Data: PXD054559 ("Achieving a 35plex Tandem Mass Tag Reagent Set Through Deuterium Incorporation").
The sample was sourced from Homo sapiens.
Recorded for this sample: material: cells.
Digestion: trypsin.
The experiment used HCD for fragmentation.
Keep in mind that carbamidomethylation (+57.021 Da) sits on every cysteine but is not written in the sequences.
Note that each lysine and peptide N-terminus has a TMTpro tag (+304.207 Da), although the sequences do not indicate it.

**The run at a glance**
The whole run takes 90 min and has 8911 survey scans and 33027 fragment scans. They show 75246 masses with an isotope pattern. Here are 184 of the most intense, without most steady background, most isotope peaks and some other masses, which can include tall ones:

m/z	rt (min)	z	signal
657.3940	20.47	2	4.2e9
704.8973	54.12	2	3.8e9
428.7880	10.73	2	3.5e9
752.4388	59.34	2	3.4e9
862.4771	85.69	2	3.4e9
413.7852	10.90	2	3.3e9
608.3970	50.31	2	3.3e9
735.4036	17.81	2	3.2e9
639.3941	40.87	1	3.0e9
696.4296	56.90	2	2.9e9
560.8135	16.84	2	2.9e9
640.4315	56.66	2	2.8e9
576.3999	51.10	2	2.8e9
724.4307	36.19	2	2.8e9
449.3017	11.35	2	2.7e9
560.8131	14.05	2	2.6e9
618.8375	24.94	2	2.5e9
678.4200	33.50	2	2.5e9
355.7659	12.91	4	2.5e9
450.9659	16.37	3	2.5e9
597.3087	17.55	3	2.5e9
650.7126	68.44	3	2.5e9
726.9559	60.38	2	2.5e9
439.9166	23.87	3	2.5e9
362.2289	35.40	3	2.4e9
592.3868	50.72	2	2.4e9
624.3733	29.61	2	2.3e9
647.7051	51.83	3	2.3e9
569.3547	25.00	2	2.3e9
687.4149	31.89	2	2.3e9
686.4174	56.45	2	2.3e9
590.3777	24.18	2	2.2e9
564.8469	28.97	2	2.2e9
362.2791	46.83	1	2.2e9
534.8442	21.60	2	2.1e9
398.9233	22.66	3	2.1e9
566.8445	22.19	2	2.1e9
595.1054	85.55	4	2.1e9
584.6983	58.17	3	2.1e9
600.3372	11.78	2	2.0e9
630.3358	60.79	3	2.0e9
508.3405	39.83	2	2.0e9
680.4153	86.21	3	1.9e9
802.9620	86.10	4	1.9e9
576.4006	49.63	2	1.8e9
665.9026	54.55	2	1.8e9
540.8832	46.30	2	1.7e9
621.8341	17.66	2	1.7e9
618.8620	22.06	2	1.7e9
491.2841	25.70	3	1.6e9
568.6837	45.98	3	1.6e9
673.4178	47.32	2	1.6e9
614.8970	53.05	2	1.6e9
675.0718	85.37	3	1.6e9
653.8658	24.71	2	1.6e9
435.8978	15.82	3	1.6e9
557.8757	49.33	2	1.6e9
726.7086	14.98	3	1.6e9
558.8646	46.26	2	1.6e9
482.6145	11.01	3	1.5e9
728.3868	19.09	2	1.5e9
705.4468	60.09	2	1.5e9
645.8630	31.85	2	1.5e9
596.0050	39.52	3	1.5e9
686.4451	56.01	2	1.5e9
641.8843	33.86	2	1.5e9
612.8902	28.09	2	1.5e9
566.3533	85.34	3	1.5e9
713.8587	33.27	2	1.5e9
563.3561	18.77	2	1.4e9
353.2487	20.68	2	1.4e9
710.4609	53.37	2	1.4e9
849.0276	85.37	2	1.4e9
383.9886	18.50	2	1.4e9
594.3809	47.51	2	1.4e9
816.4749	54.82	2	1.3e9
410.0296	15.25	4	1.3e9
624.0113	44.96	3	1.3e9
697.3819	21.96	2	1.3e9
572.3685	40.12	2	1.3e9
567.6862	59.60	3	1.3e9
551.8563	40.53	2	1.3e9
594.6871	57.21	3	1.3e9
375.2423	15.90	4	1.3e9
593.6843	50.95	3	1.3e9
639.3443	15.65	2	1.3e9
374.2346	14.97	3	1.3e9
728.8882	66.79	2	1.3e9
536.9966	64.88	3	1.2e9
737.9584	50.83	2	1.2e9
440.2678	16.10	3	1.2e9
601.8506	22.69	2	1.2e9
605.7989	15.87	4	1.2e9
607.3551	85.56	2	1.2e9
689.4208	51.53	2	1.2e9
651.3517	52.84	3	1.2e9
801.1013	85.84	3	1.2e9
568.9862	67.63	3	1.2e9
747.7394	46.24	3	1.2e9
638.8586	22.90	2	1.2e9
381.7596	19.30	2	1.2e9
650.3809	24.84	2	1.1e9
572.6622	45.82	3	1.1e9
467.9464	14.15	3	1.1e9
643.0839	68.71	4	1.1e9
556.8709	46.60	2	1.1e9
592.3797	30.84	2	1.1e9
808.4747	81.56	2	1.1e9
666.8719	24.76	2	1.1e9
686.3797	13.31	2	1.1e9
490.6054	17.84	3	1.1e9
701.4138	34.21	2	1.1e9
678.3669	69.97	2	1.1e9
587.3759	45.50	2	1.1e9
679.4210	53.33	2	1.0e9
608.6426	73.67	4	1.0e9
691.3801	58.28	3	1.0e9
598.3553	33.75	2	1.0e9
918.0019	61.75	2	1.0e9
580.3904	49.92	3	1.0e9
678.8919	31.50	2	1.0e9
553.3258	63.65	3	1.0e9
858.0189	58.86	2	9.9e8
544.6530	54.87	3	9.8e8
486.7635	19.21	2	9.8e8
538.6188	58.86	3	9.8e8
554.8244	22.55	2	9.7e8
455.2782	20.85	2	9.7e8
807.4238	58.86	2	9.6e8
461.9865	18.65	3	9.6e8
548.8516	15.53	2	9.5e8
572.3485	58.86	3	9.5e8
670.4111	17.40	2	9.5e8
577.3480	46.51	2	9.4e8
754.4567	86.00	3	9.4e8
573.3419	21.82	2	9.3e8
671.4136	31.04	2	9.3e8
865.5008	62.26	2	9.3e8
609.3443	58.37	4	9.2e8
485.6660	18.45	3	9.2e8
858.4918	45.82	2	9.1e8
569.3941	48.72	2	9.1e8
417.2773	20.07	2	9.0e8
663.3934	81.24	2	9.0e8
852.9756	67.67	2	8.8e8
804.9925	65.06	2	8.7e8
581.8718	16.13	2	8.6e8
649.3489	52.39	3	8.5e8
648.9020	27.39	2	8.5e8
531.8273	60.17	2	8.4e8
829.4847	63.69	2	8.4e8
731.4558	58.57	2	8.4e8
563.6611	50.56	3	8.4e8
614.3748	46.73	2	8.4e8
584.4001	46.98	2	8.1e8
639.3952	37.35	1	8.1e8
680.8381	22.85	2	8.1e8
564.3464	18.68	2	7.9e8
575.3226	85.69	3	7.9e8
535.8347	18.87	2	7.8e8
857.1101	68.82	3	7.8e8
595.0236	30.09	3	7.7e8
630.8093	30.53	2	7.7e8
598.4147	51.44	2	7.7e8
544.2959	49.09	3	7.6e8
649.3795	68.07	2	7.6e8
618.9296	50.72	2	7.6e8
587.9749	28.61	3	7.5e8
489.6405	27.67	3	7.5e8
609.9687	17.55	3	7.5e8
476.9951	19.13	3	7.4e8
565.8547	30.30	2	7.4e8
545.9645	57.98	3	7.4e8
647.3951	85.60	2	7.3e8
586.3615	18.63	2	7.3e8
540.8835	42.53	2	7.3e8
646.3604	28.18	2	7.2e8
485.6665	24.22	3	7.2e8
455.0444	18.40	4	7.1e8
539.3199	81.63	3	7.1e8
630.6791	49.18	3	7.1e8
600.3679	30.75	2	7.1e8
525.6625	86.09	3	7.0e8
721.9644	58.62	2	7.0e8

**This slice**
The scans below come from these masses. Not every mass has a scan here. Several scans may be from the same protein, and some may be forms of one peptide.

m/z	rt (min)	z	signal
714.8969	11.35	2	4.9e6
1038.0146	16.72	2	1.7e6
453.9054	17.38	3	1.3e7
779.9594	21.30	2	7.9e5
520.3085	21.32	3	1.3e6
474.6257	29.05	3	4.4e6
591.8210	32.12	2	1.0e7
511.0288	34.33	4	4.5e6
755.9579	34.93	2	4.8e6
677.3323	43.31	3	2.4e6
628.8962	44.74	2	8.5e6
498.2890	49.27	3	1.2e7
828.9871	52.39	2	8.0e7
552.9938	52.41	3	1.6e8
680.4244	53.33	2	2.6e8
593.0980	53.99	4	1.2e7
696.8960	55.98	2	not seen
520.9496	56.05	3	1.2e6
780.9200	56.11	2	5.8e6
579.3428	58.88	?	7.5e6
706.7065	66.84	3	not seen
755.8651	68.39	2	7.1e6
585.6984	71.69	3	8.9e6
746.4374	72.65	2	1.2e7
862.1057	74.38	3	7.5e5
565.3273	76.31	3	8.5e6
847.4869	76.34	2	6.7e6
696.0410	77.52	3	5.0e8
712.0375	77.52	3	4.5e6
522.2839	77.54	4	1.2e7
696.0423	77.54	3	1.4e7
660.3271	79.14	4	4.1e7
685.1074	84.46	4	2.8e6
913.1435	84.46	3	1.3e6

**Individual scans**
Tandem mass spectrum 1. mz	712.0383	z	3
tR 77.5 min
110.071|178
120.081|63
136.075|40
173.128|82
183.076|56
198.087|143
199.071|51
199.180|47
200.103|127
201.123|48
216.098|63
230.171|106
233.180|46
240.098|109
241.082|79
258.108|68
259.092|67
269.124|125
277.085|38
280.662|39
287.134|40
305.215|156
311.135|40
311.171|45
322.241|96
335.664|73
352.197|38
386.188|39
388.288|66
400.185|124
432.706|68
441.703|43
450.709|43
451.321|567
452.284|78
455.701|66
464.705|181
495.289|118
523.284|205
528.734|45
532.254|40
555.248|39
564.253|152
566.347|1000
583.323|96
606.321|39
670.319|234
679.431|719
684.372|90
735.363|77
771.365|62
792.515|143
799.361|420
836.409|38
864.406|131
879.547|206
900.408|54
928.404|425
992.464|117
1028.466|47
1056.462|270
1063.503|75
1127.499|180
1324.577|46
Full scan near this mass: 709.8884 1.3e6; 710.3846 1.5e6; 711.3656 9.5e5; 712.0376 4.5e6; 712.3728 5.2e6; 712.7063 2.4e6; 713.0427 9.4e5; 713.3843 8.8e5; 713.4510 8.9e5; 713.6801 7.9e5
Sequence: W[+31.9898]M[+15.9949]EEQAQSLIDK, probability 0.90
From: U1 small nuclear ribonucleoprotein C (SNRPC, P09234)
Interpreted peaks:
| m/z | ion |
|---|---|
| 173.128 | internal SL-28 |
| 198.087 | internal QS-18 |
| 200.103 | internal QA |
| 201.123 | internal SL |
| 216.098 | internal QS |
| 240.098 | internal EQ-18 |
| 241.082 | internal EE-18 |
| 258.108 | internal EQ |
| 259.092 | internal EE |
| 269.124 | internal AQS-18 |
| 277.085 | internal M[+15.9949]E |
| 287.134 | internal AQS |
| 305.215 | cleaved tag |
| 451.321 | y1 |
| 495.289 | a1 |
| 523.284 | b1 |
| 566.347 | y2 |
| 606.321 | b2-64 |
| 670.319 | b2 |
| 679.431 | y3 |
| 735.363 | b3-64 |
| 771.365 | a3 |
| 792.515 | y4 |
| 799.361 | b3 |
| 864.406 | b4-64 |
| 879.547 | y5 |
| 900.408 | a4 |
| 928.404 | b4 |
| 992.464 | b5-64 |
| 1028.466 | a5 |
| 1056.462 | b5 |
| 1063.503 | b6-64 |
| 1127.499 | b6 |
| 1324.577 | b8-18 |

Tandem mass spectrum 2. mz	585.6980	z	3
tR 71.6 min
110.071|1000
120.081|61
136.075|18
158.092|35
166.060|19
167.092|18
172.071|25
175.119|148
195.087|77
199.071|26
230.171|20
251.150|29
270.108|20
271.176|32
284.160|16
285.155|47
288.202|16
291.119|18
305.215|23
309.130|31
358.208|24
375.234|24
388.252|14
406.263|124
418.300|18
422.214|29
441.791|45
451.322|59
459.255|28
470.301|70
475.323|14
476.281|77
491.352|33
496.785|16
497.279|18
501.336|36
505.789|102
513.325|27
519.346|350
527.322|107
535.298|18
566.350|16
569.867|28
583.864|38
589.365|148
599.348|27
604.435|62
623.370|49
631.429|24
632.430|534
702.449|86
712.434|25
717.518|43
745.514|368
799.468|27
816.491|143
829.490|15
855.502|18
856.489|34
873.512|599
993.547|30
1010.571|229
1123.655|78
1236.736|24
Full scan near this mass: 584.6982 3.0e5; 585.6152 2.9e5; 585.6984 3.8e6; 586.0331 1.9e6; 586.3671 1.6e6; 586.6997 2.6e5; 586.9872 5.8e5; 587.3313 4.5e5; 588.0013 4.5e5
Sequence: TLLLHGNIITSLR, probability 0.99
From: Centrosomal protein of 97 kDa (CEP97, Q8IW35)
Interpreted peaks:
| m/z | ion |
|---|---|
| 110.071 | Imm-H |
| 158.092 | y1-17 |
| 167.092 | internal HG-28 |
| 172.071 | internal GN |
| 175.119 | y1 |
| 195.087 | internal HG |
| 251.150 | internal LH |
| 271.176 | y2-17 |
| 285.155 | internal GNI |
| 288.202 | y2 |
| 305.215 | cleaved tag |
| 309.130 | internal HGN |
| 358.208 | y3-17 |
| 375.234 | y3 |
| 406.263 | b1 |
| 422.214 | internal LHGN |
| 441.791 | b5^2+ |
| 459.255 | y4-17 |
| 470.301 | b6^2+ |
| 476.281 | y4 |
| 491.352 | a2 |
| 496.785 | y9-18^2+ |
| 497.279 | y9-17^2+ |
| 501.336 | b2-18 |
| 505.789 | y9^2+ |
| 519.346 | b2 |
| 527.322 | b7^2+ |
| 583.864 | b8^2+ |
| 589.365 | y5 |
| 604.435 | a3 |
| 632.430 | b3 |
| 702.449 | y6 |
| 717.518 | a4 |
| 745.514 | b4 |
| 799.468 | y7-17 |
| 816.491 | y7 |
| 855.502 | y8-18 |
| 856.489 | y8-17 |
| 873.512 | y8 |
| 993.547 | y9-17 |
| 1010.571 | y9 |
| 1123.655 | y10 |
| 1236.736 | y11 |

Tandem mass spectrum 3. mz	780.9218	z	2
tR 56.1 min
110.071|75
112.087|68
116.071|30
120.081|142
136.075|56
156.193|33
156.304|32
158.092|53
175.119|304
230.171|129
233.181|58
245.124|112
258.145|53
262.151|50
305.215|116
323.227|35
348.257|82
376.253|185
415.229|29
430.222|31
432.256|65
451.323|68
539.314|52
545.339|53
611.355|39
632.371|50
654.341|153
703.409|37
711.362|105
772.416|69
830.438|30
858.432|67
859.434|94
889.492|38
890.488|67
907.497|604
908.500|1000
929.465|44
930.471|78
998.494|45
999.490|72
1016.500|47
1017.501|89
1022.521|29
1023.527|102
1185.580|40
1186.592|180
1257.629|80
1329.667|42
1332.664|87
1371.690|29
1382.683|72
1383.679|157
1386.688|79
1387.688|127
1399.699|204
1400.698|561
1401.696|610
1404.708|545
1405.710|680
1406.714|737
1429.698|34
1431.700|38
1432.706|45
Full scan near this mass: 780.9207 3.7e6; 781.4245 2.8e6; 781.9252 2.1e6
Sequence: AYDGFASIGISR, probability 0.99
From: EH domain-binding protein 1 (EHBP1, Q8NDI1)
Interpreted peaks:
| m/z | ion |
|---|---|
| 112.087 | Imm-R-17 |
| 120.081 | Imm-F |
| 136.075 | Imm-Y |
| 158.092 | y1-17 |
| 175.119 | y1 |
| 245.124 | y2-17 |
| 258.145 | internal SIG |
| 262.151 | y2 |
| 305.215 | cleaved tag |
| 348.257 | a1 |
| 376.253 | b1 |
| 415.229 | y4-17 |
| 432.256 | y4 |
| 539.314 | b2 |
| 545.339 | y5 |
| 632.371 | y6 |
| 654.341 | b3 |
| 703.409 | y7 |
| 711.362 | b4 |
| 830.438 | a5 |
| 858.432 | b5 |
| 889.492 | y9-18 |
| 907.497 | y9 |
| 929.465 | b6 |
| 998.494 | b7-18 |
| 1016.500 | b7 |
| 1022.521 | y10 |
| 1185.580 | y11 |

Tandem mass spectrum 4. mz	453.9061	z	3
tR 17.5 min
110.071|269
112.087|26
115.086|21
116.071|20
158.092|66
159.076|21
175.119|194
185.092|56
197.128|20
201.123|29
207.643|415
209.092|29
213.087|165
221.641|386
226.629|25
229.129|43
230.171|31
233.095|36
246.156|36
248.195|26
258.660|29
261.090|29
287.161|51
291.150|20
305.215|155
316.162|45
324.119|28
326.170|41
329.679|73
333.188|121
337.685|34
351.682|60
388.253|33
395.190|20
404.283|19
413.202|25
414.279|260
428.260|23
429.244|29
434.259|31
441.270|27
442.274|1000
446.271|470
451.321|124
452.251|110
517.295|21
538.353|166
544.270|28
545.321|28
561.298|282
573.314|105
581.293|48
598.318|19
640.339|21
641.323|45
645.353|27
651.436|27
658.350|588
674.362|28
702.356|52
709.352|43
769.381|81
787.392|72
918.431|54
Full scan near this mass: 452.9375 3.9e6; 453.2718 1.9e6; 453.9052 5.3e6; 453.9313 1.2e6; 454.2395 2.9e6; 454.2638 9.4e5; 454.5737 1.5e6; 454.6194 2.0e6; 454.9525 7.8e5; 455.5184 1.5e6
Sequence: HMEPDLSAR, probability 0.99
From: Evolutionarily conserved signaling intermediate in Toll pathway, mitochondrial (ECSIT, Q9BQ95)
Interpreted peaks:
| m/z | ion |
|---|---|
| 110.071 | Imm-H |
| 112.087 | Imm-R-17 |
| 158.092 | y1-17 |
| 159.076 | internal SA |
| 175.119 | y1 |
| 185.092 | internal PD-28 |
| 201.123 | internal LS |
| 213.087 | internal PD |
| 221.641 | b1^2+ |
| 229.129 | y2-17 |
| 233.095 | internal ME-28 |
| 246.156 | y2 |
| 261.090 | internal ME |
| 287.161 | b2^2+ |
| 305.215 | cleaved tag |
| 316.162 | y3-17 |
| 326.170 | internal PDL |
| 329.679 | y6^2+ |
| 333.188 | y3 |
| 351.682 | b3^2+ |
| 413.202 | internal PDLS |
| 414.279 | a1 |
| 428.260 | y4-18 |
| 429.244 | y4-17 |
| 442.274 | b1 |
| 446.271 | y4 |
| 544.270 | y5-17 |
| 545.321 | a2 |
| 561.298 | y5 |
| 573.314 | b2 |
| 640.339 | y6-18 |
| 641.323 | y6-17 |
| 658.350 | y6 |
| 674.362 | a3 |
| 702.356 | b3 |
| 769.381 | y7-18 |
| 787.392 | y7 |
| 918.431 | y8 |

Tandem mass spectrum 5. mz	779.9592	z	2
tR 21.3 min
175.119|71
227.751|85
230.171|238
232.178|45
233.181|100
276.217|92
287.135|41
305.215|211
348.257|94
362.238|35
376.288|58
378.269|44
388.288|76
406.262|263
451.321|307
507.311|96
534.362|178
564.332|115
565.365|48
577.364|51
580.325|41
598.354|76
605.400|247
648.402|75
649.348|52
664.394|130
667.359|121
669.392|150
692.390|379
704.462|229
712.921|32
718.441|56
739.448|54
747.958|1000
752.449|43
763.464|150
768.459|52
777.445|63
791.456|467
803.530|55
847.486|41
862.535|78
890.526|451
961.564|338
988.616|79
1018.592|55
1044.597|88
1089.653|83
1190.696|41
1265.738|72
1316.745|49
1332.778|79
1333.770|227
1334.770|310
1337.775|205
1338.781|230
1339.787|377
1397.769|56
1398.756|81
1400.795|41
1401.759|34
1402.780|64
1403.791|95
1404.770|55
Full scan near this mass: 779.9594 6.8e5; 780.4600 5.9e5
Sequence: TTGQVVAM[+15.9949]K, probability 0.99
From: Cyclin-dependent kinase 1 (CDK1, P06493)
Interpreted peaks:
| m/z | ion |
|---|---|
| 287.135 | internal TGQ |
| 305.215 | cleaved tag |
| 378.269 | a1 |
| 406.262 | b1 |
| 451.321 | y1 |
| 507.311 | b2 |
| 564.332 | b3 |
| 598.354 | y2 |
| 664.394 | a4 |
| 669.392 | y3 |
| 692.390 | b4 |
| 704.462 | y4-64 |
| 747.958 | precursor-64^2+ |
| 763.464 | a5 |
| 768.459 | y4 |
| 791.456 | b5 |
| 803.530 | y5-64 |
| 862.535 | a6 |
| 890.526 | b6 |
| 961.564 | b7 |
| 988.616 | y7-64 |
| 1044.597 | b8-64 |
| 1089.653 | y8-64 |

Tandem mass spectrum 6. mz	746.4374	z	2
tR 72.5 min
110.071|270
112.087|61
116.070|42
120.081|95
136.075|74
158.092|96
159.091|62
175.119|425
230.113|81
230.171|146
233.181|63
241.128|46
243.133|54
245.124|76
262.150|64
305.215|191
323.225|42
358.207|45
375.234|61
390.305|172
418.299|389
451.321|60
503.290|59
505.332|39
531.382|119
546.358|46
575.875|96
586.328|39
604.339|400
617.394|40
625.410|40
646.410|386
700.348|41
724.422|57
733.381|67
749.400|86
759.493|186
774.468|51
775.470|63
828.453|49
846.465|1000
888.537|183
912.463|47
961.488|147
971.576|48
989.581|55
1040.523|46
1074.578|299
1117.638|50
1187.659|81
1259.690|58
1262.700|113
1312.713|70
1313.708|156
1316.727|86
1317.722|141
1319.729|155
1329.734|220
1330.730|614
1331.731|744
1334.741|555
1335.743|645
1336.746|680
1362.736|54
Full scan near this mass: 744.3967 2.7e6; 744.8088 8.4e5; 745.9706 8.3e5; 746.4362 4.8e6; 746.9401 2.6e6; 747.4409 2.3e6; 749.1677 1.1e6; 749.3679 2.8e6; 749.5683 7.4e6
Sequence: ILDLETQLSR, probability 0.99
From: Outer dense fiber protein 2 (ODF2, Q5BJF6)
Interpreted peaks:
| m/z | ion |
|---|---|
| 112.087 | Imm-R-17 |
| 158.092 | y1-17 |
| 175.119 | y1 |
| 230.113 | internal TQ |
| 243.133 | internal LE |
| 245.124 | y2-17 |
| 262.150 | y2 |
| 305.215 | cleaved tag |
| 358.207 | y3-17 |
| 375.234 | y3 |
| 390.305 | a1 |
| 418.299 | b1 |
| 503.290 | y4 |
| 531.382 | b2 |
| 586.328 | y5-18 |
| 604.339 | y5 |
| 646.410 | b3 |
| 733.381 | y6 |
| 759.493 | b4 |
| 828.453 | y7-18 |
| 846.465 | y7 |
| 888.537 | b5 |
| 961.488 | y8 |
| 971.576 | b6-18 |
| 989.581 | b6 |
| 1074.578 | y9 |
| 1117.638 | b7 |

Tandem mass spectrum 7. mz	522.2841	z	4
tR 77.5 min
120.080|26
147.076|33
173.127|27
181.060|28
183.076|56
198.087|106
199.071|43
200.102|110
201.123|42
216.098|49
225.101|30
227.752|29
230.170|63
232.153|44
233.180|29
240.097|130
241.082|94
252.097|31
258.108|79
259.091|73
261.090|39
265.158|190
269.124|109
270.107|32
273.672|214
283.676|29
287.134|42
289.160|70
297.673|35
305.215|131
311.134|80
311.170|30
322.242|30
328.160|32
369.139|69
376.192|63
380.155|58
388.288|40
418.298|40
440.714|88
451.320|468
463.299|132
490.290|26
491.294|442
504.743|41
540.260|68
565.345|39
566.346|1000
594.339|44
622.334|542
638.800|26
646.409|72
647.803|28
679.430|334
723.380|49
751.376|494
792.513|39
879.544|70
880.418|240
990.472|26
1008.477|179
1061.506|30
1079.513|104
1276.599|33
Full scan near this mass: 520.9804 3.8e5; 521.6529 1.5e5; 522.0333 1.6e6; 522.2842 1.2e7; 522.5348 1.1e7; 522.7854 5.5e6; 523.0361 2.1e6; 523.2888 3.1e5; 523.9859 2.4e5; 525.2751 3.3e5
Against scan 1, the neutral mass is about 47.99 Da lighter. The peaks in common include that scan's y1, y2, y3, y4 and y5. Moved by the same mass: that scan's b2 to 622.334, b3 to 751.376, b4 to 880.418, b5 to 1008.477, b6 to 1079.513.
Sequence: WMEEQAQSLIDK, probability 0.99
From: U1 small nuclear ribonucleoprotein C (SNRPC, P09234)
Interpreted peaks:
| m/z | ion |
|---|---|
| 173.127 | internal SL-28 |
| 198.087 | internal QS-18 |
| 200.102 | internal QA |
| 201.123 | internal SL |
| 216.098 | internal QS |
| 240.097 | internal EQ-18 |
| 241.082 | internal EE-18 |
| 258.108 | internal EQ |
| 259.091 | internal EE |
| 261.090 | internal ME |
| 269.124 | internal AQS-18 |
| 283.676 | y2^2+ |
| 287.134 | internal AQS |
| 305.215 | cleaved tag |
| 328.160 | internal QAQ |
| 451.320 | y1 |
| 463.299 | a1 |
| 491.294 | b1 |
| 566.346 | y2 |
| 594.339 | a2 |
| 622.334 | b2 |
| 679.430 | y3 |
| 723.380 | a3 |
| 751.376 | b3 |
| 792.513 | y4 |
| 879.544 | y5 |
| 880.418 | b4 |
| 990.472 | b5-18 |
| 1008.477 | b5 |
| 1061.506 | b6-18 |
| 1079.513 | b6 |
| 1276.599 | b8-18 |

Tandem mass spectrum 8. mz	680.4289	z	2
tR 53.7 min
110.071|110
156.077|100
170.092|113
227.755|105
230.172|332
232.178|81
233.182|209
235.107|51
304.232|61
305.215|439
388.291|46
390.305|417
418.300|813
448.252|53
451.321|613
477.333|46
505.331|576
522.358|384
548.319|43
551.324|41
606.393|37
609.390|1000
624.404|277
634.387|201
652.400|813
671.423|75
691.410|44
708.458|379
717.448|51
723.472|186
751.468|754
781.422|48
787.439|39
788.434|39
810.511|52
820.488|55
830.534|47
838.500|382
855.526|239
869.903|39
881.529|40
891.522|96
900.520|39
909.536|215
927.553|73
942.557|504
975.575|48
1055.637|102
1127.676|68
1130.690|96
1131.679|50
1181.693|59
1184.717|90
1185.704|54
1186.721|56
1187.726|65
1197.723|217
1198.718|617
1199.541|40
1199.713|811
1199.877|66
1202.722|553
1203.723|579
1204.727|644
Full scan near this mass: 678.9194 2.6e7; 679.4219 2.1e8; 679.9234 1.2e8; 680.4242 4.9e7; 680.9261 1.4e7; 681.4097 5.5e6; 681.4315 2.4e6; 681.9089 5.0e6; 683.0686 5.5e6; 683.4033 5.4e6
Sequence: LSFVSAK, probability 0.99
From: Nectin-2 (NECTIN2, Q92692)
Interpreted peaks:
| m/z | ion |
|---|---|
| 235.107 | internal SF |
| 305.215 | cleaved tag |
| 390.305 | a1 |
| 418.300 | b1 |
| 451.321 | y1 |
| 477.333 | a2 |
| 505.331 | b2 |
| 522.358 | y2 |
| 609.390 | y3 |
| 624.404 | a3 |
| 634.387 | b3-18 |
| 652.400 | b3 |
| 671.423 | precursor-18^2+ |
| 708.458 | y4 |
| 723.472 | a4 |
| 751.468 | b4 |
| 820.488 | b5-18 |
| 838.500 | b5 |
| 855.526 | y5 |
| 891.522 | b6-18 |
| 909.536 | b6 |
| 942.557 | y6 |

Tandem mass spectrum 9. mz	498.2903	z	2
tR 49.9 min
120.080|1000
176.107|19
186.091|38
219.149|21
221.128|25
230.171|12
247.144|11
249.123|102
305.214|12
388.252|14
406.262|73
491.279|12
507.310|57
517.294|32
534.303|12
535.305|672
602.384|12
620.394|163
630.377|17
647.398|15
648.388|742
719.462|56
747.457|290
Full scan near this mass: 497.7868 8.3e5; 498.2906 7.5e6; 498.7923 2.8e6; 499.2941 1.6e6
Sequence: no peptide assigned

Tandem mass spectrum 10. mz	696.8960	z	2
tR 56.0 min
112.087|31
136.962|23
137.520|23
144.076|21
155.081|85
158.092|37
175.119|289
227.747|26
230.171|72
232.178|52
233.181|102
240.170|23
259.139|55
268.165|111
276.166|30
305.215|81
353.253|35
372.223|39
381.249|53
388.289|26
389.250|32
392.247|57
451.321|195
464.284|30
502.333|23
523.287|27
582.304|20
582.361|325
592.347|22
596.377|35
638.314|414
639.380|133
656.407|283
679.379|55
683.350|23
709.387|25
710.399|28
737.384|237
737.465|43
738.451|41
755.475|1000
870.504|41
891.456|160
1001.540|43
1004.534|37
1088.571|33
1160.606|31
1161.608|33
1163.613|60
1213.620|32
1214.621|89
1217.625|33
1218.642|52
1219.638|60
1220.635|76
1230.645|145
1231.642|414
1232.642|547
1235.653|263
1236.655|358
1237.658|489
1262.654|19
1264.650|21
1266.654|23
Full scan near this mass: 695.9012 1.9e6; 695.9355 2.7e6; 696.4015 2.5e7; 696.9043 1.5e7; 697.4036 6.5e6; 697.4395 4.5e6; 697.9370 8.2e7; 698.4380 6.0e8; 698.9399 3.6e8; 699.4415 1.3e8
Sequence: SMDVPGILTR, probability 0.99
From: Glutamyl-tRNA(Gln) amidotransferase subunit A, mitochondrial (QRSL1, Q9H0R6)
Interpreted peaks:
| m/z | ion |
|---|---|
| 112.087 | Imm-R-17 |
| 155.081 | internal PG |
| 158.092 | y1-17 |
| 175.119 | y1 |
| 259.139 | y2-17 |
| 268.165 | internal PGI |
| 276.166 | y2 |
| 305.215 | cleaved tag |
| 372.223 | y3-17 |
| 381.249 | internal PGIL |
| 389.250 | y3 |
| 392.247 | b1 |
| 502.333 | y4 |
| 523.287 | b2 |
| 638.314 | b3 |
| 639.380 | y6-17 |
| 656.407 | y6 |
| 709.387 | a4 |
| 737.384 | b4 |
| 737.465 | y7-18 |
| 738.451 | y7-17 |
| 755.475 | y7 |
| 870.504 | y8 |
| 891.456 | b6 |
| 1001.540 | y9 |
| 1004.534 | b7 |

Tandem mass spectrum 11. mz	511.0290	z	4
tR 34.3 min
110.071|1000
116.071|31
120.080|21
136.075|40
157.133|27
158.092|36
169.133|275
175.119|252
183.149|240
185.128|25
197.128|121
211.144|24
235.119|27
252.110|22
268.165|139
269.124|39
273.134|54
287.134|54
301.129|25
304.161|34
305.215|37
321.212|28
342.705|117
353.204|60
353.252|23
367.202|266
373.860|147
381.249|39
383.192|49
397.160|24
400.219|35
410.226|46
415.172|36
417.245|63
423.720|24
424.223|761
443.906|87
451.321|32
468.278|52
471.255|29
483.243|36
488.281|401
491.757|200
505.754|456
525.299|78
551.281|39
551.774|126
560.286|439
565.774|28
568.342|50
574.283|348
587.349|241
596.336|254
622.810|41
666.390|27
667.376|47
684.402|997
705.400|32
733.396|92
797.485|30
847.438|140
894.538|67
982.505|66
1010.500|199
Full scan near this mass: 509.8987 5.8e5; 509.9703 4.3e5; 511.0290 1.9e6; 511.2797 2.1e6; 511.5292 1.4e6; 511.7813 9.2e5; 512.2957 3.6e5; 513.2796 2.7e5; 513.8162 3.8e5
Sequence: YGAHNYHPLPVALER, probability 0.99
From: Ornithine aminotransferase, mitochondrial (OAT, P04181)
Interpreted peaks:
| m/z | ion |
|---|---|
| 110.071 | Imm-H |
| 136.075 | Imm-Y |
| 157.133 | internal AL-28 |
| 158.092 | y1-17 |
| 169.133 | internal PV-28 |
| 175.119 | y1 |
| 183.149 | internal PL-28 |
| 185.128 | internal AL |
| 197.128 | internal PV |
| 211.144 | internal PL |
| 235.119 | internal HP |
| 252.110 | internal HN |
| 268.165 | internal PVA |
| 273.134 | internal YH-28 |
| 287.134 | y2-17 |
| 301.129 | internal YH |
| 304.161 | y2 |
| 305.215 | cleaved tag |
| 342.705 | y6^2+ |
| 367.202 | b4^2+ |
| 381.249 | internal LPVA |
| 383.192 | b7^3+ |
| 400.219 | y3-17 |
| 415.172 | internal HNY |
| 417.245 | y3 |
| 424.223 | b5^2+ |
| 468.278 | b1 |
| 471.255 | y4-17 |
| 488.281 | y4 |
| 505.754 | b6^2+ |
| 525.299 | b2 |
| 565.774 | b7-17^2+ |
| 568.342 | a3 |
| 574.283 | b7^2+ |
| 587.349 | y5 |
| 596.336 | b3 |
| 622.810 | b8^2+ |
| 666.390 | y6-18 |
| 667.376 | y6-17 |
| 684.402 | y6 |
| 705.400 | a4 |
| 733.396 | b4 |
| 797.485 | y7 |
| 847.438 | b5 |
| 894.538 | y8 |
| 982.505 | a6 |
| 1010.500 | b6 |

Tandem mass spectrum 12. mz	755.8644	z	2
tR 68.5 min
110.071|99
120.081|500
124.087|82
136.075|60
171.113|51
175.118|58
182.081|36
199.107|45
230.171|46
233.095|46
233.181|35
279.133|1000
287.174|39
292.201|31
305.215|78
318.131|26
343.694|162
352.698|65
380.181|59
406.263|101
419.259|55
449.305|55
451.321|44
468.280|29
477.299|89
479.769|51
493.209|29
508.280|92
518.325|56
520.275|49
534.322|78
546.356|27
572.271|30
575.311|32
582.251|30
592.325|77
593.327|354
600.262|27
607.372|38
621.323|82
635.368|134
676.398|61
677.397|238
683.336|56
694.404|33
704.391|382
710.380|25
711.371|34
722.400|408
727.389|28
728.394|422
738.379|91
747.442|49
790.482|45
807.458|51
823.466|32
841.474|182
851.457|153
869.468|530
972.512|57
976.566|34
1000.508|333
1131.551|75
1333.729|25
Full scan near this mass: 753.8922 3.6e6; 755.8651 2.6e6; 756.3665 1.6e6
Sequence: TAGTSFMMTPY, probability 0.99
From: Mitogen-activated protein kinase 8 (MAPK8, P45983) (or a close relative)
Interpreted peaks:
| m/z | ion |
|---|---|
| 120.081 | Imm-F |
| 136.075 | Imm-Y |
| 171.113 | internal TP-28 |
| 182.081 | y1 |
| 199.107 | internal TP |
| 233.095 | internal MT |
| 279.133 | y2 |
| 305.215 | cleaved tag |
| 380.181 | y3 |
| 406.263 | b1 |
| 449.305 | a2 |
| 477.299 | b2 |
| 493.209 | y4-18 |
| 534.322 | b3 |
| 607.372 | a4 |
| 635.368 | b4 |
| 694.404 | a5 |
| 704.391 | b5-18 |
| 722.400 | b5 |
| 841.474 | a6 |
| 851.457 | b6-18 |
| 869.468 | b6 |
| 972.512 | a7 |
| 1000.508 | b7 |
| 1131.551 | b8 |

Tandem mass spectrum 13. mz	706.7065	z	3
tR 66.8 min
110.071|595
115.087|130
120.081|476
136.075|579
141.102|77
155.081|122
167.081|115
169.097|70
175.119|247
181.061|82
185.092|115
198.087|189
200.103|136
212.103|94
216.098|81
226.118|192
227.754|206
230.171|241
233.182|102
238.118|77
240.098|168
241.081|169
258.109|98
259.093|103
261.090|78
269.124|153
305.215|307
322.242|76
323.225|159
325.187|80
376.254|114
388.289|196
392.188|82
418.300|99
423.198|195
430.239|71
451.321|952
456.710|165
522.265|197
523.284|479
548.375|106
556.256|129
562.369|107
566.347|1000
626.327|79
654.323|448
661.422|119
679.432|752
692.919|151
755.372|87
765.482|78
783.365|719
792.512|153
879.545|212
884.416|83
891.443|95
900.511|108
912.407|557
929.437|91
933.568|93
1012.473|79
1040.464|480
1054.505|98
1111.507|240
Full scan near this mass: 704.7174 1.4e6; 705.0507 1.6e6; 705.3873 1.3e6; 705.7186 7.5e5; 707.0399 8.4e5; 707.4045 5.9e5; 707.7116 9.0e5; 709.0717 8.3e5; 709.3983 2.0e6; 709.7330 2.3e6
Against scan 1, the neutral mass is about 16.00 Da lighter. Shared peaks include that scan's b1, y1, y2, y3, y4 and y5. Shifted by that mass: scan 1's b2 to 654.323, b3 to 783.365, b4 to 912.407, b5 to 1040.464, b6 to 1111.507.
Sequence: W[+31.9898]MEEQAQSLIDK, probability 0.90
From: U1 small nuclear ribonucleoprotein C (SNRPC, P09234)
Interpreted peaks:
| m/z | ion |
|---|---|
| 198.087 | internal QS-18 |
| 200.103 | internal QA |
| 216.098 | internal QS |
| 240.098 | internal EQ-18 |
| 241.081 | internal EE-18 |
| 258.109 | internal EQ |
| 259.093 | internal EE |
| 261.090 | internal ME |
| 305.215 | cleaved tag |
| 451.321 | y1 |
| 523.284 | b1 |
| 566.347 | y2 |
| 626.327 | a2 |
| 654.323 | b2 |
| 661.422 | y3-18 |
| 679.432 | y3 |
| 755.372 | a3 |
| 783.365 | b3 |
| 792.512 | y4 |
| 879.545 | y5 |
| 884.416 | a4 |
| 912.407 | b4 |
| 1012.473 | a5 |
| 1040.464 | b5 |
| 1111.507 | b6 |

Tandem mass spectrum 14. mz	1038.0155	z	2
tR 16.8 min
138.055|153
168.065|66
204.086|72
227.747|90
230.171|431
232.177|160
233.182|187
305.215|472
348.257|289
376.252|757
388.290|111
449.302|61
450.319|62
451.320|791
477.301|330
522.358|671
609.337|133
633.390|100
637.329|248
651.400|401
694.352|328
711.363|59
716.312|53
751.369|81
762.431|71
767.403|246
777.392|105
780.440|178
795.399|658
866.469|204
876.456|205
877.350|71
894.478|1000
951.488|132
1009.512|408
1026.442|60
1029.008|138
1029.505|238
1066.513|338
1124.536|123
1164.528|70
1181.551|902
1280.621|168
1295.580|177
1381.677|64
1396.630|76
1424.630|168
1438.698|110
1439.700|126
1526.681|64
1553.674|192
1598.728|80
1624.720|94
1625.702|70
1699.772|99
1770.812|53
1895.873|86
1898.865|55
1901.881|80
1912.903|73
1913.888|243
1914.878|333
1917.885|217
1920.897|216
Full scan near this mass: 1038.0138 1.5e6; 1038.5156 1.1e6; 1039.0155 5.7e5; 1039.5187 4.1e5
Sequence: ATCGTVGDDNEEAK, probability 0.99
From: Coilin (COIL, P38432)
Interpreted peaks:
| m/z | ion |
|---|---|
| 305.215 | cleaved tag |
| 348.257 | a1 |
| 376.252 | b1 |
| 449.302 | a2 |
| 451.320 | y1 |
| 477.301 | b2 |
| 522.358 | y2 |
| 609.337 | a3 |
| 633.390 | y3-18 |
| 637.329 | b3 |
| 651.400 | y3 |
| 694.352 | b4 |
| 762.431 | y4-18 |
| 767.403 | a5 |
| 777.392 | b5-18 |
| 780.440 | y4 |
| 795.399 | b5 |
| 866.469 | a6 |
| 876.456 | b6-18 |
| 894.478 | b6 |
| 951.488 | b7 |
| 1009.512 | y6 |
| 1029.008 | precursor-18^2+ |
| 1029.505 | precursor-17^2+ |
| 1066.513 | b8 |
| 1124.536 | y7 |
| 1164.528 | y8-17 |
| 1181.551 | b9 |
| 1280.621 | y9 |
| 1295.580 | b10 |
| 1381.677 | y10 |
| 1396.630 | a11 |
| 1424.630 | b11 |
| 1438.698 | y11 |
| 1439.700 | y11 isotope |
| 1553.674 | b12 |
| 1598.728 | y12 |
| 1624.720 | b13 |
| 1699.772 | y13 |

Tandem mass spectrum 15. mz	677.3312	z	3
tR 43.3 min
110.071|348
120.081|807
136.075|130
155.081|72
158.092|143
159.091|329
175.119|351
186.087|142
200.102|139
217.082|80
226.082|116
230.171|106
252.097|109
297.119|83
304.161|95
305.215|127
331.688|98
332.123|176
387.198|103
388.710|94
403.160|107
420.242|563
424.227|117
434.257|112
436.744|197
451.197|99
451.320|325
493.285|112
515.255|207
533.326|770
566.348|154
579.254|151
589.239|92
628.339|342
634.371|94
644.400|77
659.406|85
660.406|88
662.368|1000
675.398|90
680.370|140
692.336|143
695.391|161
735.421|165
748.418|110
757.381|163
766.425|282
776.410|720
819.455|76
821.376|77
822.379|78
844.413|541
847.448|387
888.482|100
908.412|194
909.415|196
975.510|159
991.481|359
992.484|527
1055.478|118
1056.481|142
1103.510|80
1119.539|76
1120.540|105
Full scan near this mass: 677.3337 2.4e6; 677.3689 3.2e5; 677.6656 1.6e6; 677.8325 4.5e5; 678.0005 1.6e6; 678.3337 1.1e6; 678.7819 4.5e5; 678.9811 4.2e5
Sequence: DLENAQFSEIQM[+15.9949]ER, probability 0.99
From: Thiol S-methyltransferase TMT1B (TMT1B, Q6UX53)
Interpreted peaks:
| m/z | ion |
|---|---|
| 120.081 | Imm-F |
| 158.092 | y1-17 |
| 175.119 | y1 |
| 186.087 | internal NA |
| 200.102 | internal AQ |
| 217.082 | internal SE |
| 304.161 | y2 |
| 305.215 | cleaved tag |
| 387.198 | y3-64 |
| 420.242 | b1 |
| 451.197 | y3 |
| 515.255 | y4-64 |
| 533.326 | b2 |
| 579.254 | y4 |
| 628.339 | y5-64 |
| 634.371 | a3 |
| 662.368 | b3 |
| 692.336 | y5 |
| 748.418 | a4 |
| 757.381 | y6-64 |
| 776.410 | b4 |
| 819.455 | a5 |
| 821.376 | y6 |
| 822.379 | y6 isotope |
| 844.413 | y7-64 |
| 847.448 | b5 |
| 908.412 | y7 |
| 909.415 | y7 isotope |
| 975.510 | b6 |
| 991.481 | y8-64 |
| 1055.478 | y8 |
| 1056.481 | y8 isotope |
| 1119.539 | y9-64 |
| 1120.540 | y9-64 isotope |

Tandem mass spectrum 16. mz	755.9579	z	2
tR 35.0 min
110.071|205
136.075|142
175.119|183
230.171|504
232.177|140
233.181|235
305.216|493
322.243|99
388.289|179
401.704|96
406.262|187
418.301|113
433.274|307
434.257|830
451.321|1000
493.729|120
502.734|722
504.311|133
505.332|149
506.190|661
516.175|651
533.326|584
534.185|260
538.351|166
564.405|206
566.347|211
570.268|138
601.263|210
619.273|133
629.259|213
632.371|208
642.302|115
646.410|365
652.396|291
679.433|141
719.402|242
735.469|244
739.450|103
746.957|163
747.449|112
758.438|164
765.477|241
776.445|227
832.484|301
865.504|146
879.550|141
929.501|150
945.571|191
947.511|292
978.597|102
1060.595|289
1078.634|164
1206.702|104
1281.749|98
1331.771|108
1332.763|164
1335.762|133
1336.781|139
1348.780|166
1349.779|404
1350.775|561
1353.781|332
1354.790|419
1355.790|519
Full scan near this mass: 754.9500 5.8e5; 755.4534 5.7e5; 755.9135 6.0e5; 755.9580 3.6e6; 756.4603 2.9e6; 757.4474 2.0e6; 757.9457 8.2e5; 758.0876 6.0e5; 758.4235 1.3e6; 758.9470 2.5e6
Relative to scan 7, the neutral mass is about 575.21 Da lighter. Recurring here: scan 7's y1, y2, y3 and y5. Shifted by that mass: scan 7's b5 to 433.274 (b1 here), b6 to 504.311 (b2 here).
Sequence: QAQSLIDK, probability 0.99
From: U1 small nuclear ribonucleoprotein C (SNRPC, P09234)
Interpreted peaks:
| m/z | ion |
|---|---|
| 305.216 | cleaved tag |
| 433.274 | b1 |
| 451.321 | y1 |
| 504.311 | b2 |
| 566.347 | y2 |
| 632.371 | b3 |
| 679.433 | y3 |
| 719.402 | b4 |
| 746.957 | precursor-18^2+ |
| 747.449 | precursor-17^2+ |
| 832.484 | b5 |
| 879.550 | y5 |
| 945.571 | b6 |
| 1060.595 | b7 |

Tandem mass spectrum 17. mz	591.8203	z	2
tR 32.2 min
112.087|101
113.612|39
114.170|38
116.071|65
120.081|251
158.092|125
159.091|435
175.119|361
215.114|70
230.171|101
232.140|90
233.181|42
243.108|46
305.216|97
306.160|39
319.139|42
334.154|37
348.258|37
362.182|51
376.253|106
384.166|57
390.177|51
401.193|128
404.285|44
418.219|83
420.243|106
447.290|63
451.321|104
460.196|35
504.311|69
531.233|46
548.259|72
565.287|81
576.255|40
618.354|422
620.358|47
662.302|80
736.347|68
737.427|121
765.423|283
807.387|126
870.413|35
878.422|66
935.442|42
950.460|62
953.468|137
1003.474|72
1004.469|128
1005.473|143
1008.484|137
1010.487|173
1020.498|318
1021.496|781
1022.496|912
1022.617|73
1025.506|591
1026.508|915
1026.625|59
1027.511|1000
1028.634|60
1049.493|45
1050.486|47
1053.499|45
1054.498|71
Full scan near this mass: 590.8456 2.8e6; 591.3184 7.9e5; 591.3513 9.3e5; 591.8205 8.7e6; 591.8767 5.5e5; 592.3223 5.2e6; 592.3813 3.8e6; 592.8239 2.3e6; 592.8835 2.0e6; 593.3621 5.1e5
Sequence: AAGNFWGR, probability 0.99
From: Ornithine aminotransferase, mitochondrial (OAT, P04181)
Interpreted peaks:
| m/z | ion |
|---|---|
| 112.087 | Imm-R-17 |
| 120.081 | Imm-F |
| 158.092 | y1-17 |
| 159.091 | Imm-W |
| 175.119 | y1 |
| 215.114 | y2-17 |
| 232.140 | y2 |
| 243.108 | internal AGN |
| 305.216 | cleaved tag |
| 319.139 | internal GNF |
| 348.258 | a1 |
| 376.253 | b1 |
| 390.177 | internal AGNF |
| 401.193 | y3-17 |
| 418.219 | y3 |
| 447.290 | b2 |
| 504.311 | b3 |
| 548.259 | y4-17 |
| 565.287 | y4 |
| 618.354 | b4 |
| 662.302 | y5-17 |
| 736.347 | y6 |
| 737.427 | a5 |
| 765.423 | b5 |
| 807.387 | y7 |

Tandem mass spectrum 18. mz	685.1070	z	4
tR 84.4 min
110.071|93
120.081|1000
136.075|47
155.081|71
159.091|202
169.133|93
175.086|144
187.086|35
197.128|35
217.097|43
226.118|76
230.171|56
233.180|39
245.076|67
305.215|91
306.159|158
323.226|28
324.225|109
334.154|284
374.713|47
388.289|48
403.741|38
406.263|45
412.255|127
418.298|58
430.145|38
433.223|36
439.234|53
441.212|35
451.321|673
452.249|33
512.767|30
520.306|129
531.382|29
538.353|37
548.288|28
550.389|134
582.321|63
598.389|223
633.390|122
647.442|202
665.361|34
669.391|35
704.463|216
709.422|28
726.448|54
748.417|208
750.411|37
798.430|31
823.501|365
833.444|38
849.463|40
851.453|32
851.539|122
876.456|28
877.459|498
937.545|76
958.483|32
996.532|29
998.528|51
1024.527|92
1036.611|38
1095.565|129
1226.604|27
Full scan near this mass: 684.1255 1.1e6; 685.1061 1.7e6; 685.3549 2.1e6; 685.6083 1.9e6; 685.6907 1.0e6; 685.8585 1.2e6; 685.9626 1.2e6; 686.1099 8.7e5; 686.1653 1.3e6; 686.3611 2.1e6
Sequence: TNLDEFAMGSGSTDGVFGPVK, probability 0.99
From: Glutamyl-tRNA(Gln) amidotransferase subunit A, mitochondrial (QRSL1, Q9H0R6)
Interpreted peaks:
| m/z | ion |
|---|---|
| 120.081 | Imm-F |
| 155.081 | internal GP |
| 169.133 | internal PV-28 |
| 197.128 | internal PV |
| 245.076 | internal DE |
| 305.215 | cleaved tag |
| 324.225 | y3^2+ |
| 406.263 | b1 |
| 451.321 | y1 |
| 520.306 | b2 |
| 550.389 | y2 |
| 633.390 | b3 |
| 647.442 | y3 |
| 704.463 | y4 |
| 748.417 | b4 |
| 849.463 | a5 |
| 851.539 | y5 |
| 877.459 | b5 |
| 996.532 | a6 |
| 1024.527 | b6 |
| 1095.565 | b7 |
| 1226.604 | b8 |

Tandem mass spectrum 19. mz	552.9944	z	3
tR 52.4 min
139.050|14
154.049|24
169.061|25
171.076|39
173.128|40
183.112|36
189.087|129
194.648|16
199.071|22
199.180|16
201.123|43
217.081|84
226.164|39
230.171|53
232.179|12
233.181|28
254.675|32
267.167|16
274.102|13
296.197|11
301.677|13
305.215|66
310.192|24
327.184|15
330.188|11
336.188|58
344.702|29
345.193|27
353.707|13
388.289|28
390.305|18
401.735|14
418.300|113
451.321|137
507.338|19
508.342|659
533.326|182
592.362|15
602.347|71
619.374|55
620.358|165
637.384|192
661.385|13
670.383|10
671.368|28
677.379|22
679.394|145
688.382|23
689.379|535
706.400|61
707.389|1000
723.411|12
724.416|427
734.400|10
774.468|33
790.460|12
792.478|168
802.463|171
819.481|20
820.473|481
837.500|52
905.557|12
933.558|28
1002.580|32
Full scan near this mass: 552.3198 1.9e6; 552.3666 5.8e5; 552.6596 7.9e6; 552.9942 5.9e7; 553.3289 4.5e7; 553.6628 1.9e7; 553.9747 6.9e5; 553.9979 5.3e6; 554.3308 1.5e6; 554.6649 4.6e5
Sequence: LDSSIISEGK, probability 0.99
From: Cell division cycle protein 27 homolog (CDC27, P30260)
Interpreted peaks:
| m/z | ion |
|---|---|
| 173.128 | internal SI-28 |
| 183.112 | internal SI-18 |
| 189.087 | internal SE-28 |
| 199.071 | internal SE-18 |
| 201.123 | internal SI |
| 217.081 | internal SE |
| 226.164 | y1^2+ |
| 254.675 | y2^2+ |
| 274.102 | internal SEG |
| 305.215 | cleaved tag |
| 310.192 | y3-18^2+ |
| 353.707 | y4-18^2+ |
| 390.305 | a1 |
| 418.300 | b1 |
| 451.321 | y1 |
| 508.342 | y2 |
| 533.326 | b2 |
| 592.362 | a3 |
| 602.347 | b3-18 |
| 619.374 | y3-18 |
| 620.358 | b3 |
| 637.384 | y3 |
| 679.394 | a4 |
| 689.379 | b4-18 |
| 706.400 | y4-18 |
| 707.389 | b4 |
| 724.416 | y4 |
| 792.478 | a5 |
| 802.463 | b5-18 |
| 820.473 | b5 |
| 837.500 | y5 |
| 905.557 | a6 |
| 933.558 | b6 |
| 1002.580 | b7-18 |

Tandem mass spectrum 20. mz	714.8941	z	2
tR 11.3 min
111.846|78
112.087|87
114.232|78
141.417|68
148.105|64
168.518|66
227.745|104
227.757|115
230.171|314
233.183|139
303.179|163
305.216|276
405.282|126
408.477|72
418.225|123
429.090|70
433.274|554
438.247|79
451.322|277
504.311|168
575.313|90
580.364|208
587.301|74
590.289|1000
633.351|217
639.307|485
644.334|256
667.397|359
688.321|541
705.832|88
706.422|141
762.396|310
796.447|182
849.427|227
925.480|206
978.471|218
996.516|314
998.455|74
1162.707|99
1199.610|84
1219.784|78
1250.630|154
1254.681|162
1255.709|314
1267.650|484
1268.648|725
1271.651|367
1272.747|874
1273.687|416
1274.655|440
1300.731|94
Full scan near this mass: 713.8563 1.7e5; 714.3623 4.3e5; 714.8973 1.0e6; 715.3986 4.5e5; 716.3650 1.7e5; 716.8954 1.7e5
Sequence: QAEESEK, probability 0.99
From: Glutamyl-tRNA(Gln) amidotransferase subunit A, mitochondrial (QRSL1, Q9H0R6)
Interpreted peaks:
| m/z | ion |
|---|---|
| 305.216 | cleaved tag |
| 405.282 | a1 |
| 433.274 | b1 |
| 451.322 | y1 |
| 504.311 | b2 |
| 580.364 | y2 |
| 633.351 | b3 |
| 667.397 | y3 |
| 762.396 | b4 |
| 796.447 | y4 |
| 849.427 | b5 |
| 925.480 | y5 |
| 978.471 | b6 |
| 996.516 | y6 |

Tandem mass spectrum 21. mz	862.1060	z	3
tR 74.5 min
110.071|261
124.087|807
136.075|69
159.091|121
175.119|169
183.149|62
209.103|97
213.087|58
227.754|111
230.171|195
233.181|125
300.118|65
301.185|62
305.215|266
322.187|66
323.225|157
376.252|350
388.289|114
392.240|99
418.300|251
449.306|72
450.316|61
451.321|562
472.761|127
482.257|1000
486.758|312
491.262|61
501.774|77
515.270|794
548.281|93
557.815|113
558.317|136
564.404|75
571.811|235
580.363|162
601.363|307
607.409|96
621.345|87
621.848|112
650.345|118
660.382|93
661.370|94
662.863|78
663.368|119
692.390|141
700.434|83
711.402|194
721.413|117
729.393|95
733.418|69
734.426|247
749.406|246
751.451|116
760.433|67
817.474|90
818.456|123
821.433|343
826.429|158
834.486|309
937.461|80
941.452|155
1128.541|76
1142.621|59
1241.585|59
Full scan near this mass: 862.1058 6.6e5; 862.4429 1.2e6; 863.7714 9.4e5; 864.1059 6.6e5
Sequence: none found

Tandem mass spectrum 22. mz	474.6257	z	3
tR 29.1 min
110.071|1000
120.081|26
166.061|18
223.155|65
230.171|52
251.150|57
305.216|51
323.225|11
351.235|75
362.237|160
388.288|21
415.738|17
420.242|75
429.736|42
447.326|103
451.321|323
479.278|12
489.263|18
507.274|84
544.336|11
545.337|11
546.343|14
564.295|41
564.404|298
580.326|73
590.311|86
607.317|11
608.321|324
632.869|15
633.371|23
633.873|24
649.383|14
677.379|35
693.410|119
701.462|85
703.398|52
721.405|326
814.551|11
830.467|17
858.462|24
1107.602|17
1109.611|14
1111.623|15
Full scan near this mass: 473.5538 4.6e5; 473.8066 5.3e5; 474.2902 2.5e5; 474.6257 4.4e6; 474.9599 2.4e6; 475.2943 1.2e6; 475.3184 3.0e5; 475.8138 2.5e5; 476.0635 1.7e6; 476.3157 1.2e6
Sequence: DSTLHLK, probability 0.99
From: Inositol 1,4,5-trisphosphate-gated calcium channel ITPR2 (ITPR2, Q14571)
Interpreted peaks:
| m/z | ion |
|---|---|
| 110.071 | Imm-H |
| 223.155 | internal LH-28 |
| 251.150 | internal LH |
| 305.216 | cleaved tag |
| 351.235 | y3^2+ |
| 420.242 | b1 |
| 429.736 | b5^2+ |
| 451.321 | y1 |
| 479.278 | a2 |
| 489.263 | b2-18 |
| 507.274 | b2 |
| 564.404 | y2 |
| 580.326 | a3 |
| 590.311 | b3-18 |
| 608.321 | b3 |
| 693.410 | a4 |
| 701.462 | y3 |
| 703.398 | b4-18 |
| 721.405 | b4 |
| 814.551 | y4 |
| 830.467 | a5 |
| 858.462 | b5 |

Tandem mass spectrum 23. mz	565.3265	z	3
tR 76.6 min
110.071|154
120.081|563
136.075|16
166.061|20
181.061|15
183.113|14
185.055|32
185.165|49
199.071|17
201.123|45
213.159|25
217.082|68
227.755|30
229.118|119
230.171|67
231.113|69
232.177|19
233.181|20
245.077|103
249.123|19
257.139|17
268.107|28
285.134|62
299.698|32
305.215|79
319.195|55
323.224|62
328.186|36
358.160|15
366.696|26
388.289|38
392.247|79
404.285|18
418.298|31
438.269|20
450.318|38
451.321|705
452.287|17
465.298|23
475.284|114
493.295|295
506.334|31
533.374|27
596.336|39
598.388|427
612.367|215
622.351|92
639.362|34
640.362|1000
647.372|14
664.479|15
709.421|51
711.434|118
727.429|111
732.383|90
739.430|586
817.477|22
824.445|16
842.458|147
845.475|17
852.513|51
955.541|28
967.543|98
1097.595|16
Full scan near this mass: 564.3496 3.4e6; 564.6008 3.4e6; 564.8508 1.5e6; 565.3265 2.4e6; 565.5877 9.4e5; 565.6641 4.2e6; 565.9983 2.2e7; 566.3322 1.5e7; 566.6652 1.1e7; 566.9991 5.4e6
Sequence: STFVLDEFK, probability 0.99
From: Elongation factor 1-gamma (EEF1G, P26641)
Interpreted peaks:
| m/z | ion |
|---|---|
| 120.081 | Imm-F |
| 185.165 | internal VL-28 |
| 201.123 | internal LD-28 |
| 213.159 | internal VL |
| 217.082 | internal DE-28 |
| 229.118 | internal LD |
| 231.113 | internal TF-18 |
| 245.077 | internal DE |
| 249.123 | internal TF |
| 299.698 | y2^2+ |
| 305.215 | cleaved tag |
| 328.186 | internal VLD |
| 358.160 | internal LDE |
| 392.247 | b1 |
| 451.321 | y1 |
| 465.298 | a2 |
| 475.284 | b2-18 |
| 493.295 | b2 |
| 598.388 | y2 |
| 612.367 | a3 |
| 622.351 | b3-18 |
| 640.362 | b3 |
| 709.421 | y3-18 |
| 711.434 | a4 |
| 727.429 | y3 |
| 739.430 | b4 |
| 824.445 | y4-18 |
| 842.458 | y4 |
| 852.513 | b5 |
| 955.541 | y5 |
| 967.543 | b6 |

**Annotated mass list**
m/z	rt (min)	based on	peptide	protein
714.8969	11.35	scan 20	QAEESEK	QRSL1
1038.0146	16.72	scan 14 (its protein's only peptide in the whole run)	ATCGTVGDDNEEAK	COIL (rests on one peptide)
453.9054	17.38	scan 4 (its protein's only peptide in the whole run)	HMEPDLSAR	ECSIT (rests on one peptide)
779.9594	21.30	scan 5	TTGQVVAM[+15.9949]K	CDK1
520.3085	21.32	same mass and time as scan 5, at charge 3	TTGQVVAM[+15.9949]K	CDK1
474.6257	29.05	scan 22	DSTLHLK	ITPR2
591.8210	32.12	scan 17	AAGNFWGR	OAT
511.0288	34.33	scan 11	YGAHNYHPLPVALER	OAT
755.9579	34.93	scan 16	QAQSLIDK	SNRPC
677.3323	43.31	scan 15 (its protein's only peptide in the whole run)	DLENAQFSEIQM[+15.9949]ER	TMT1B (rests on one peptide)
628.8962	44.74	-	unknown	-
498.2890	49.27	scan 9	unknown	-
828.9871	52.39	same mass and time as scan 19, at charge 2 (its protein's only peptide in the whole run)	LDSSIISEGK	CDC27 (rests on one peptide)
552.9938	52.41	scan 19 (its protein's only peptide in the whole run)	LDSSIISEGK	CDC27 (rests on one peptide)
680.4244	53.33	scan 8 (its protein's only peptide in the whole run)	LSFVSAK	NECTIN2 (rests on one peptide)
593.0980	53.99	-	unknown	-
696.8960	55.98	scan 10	SMDVPGILTR	QRSL1
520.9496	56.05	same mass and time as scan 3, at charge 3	AYDGFASIGISR	EHBP1
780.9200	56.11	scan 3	AYDGFASIGISR	EHBP1
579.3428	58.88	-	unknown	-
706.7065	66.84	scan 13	W[+31.9898]MEEQAQSLIDK	SNRPC
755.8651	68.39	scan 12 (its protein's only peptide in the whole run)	TAGTSFMMTPY	MAPK8 (or a close relative) (rests on one peptide)
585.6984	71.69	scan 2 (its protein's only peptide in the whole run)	TLLLHGNIITSLR	CEP97 (rests on one peptide)
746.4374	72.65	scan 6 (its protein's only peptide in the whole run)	ILDLETQLSR	ODF2 (rests on one peptide)
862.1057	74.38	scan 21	unknown	-
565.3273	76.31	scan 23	STFVLDEFK	EEF1G
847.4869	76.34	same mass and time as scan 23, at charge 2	STFVLDEFK	EEF1G
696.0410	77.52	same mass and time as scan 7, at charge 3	WMEEQAQSLIDK	SNRPC
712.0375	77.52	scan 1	W[+31.9898]M[+15.9949]EEQAQSLIDK	SNRPC
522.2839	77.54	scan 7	WMEEQAQSLIDK	SNRPC
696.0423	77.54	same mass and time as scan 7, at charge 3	WMEEQAQSLIDK	SNRPC
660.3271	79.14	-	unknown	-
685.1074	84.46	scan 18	TNLDEFAMGSGSTDGVFGPVK	QRSL1
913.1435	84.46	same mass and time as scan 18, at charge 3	TNLDEFAMGSGSTDGVFGPVK	QRSL1

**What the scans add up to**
- Scans 1, 7, 13 and 16: 2 peptides of U1 small nuclear ribonucleoprotein C (SNRPC, P09234). These scans cover residues 41-52 of its 159 residues.
- Scans 10, 18 and 20: 3 peptides of Glutamyl-tRNA(Gln) amidotransferase subunit A, mitochondrial (QRSL1, Q9H0R6). These scans cover residues 51-57, 119-139 and 226-235 of its 528 residues.
- Scans 11 and 17: 2 peptides of Ornithine aminotransferase, mitochondrial (OAT, P04181). These scans cover residues 50-64 and 173-180 of its 439 residues.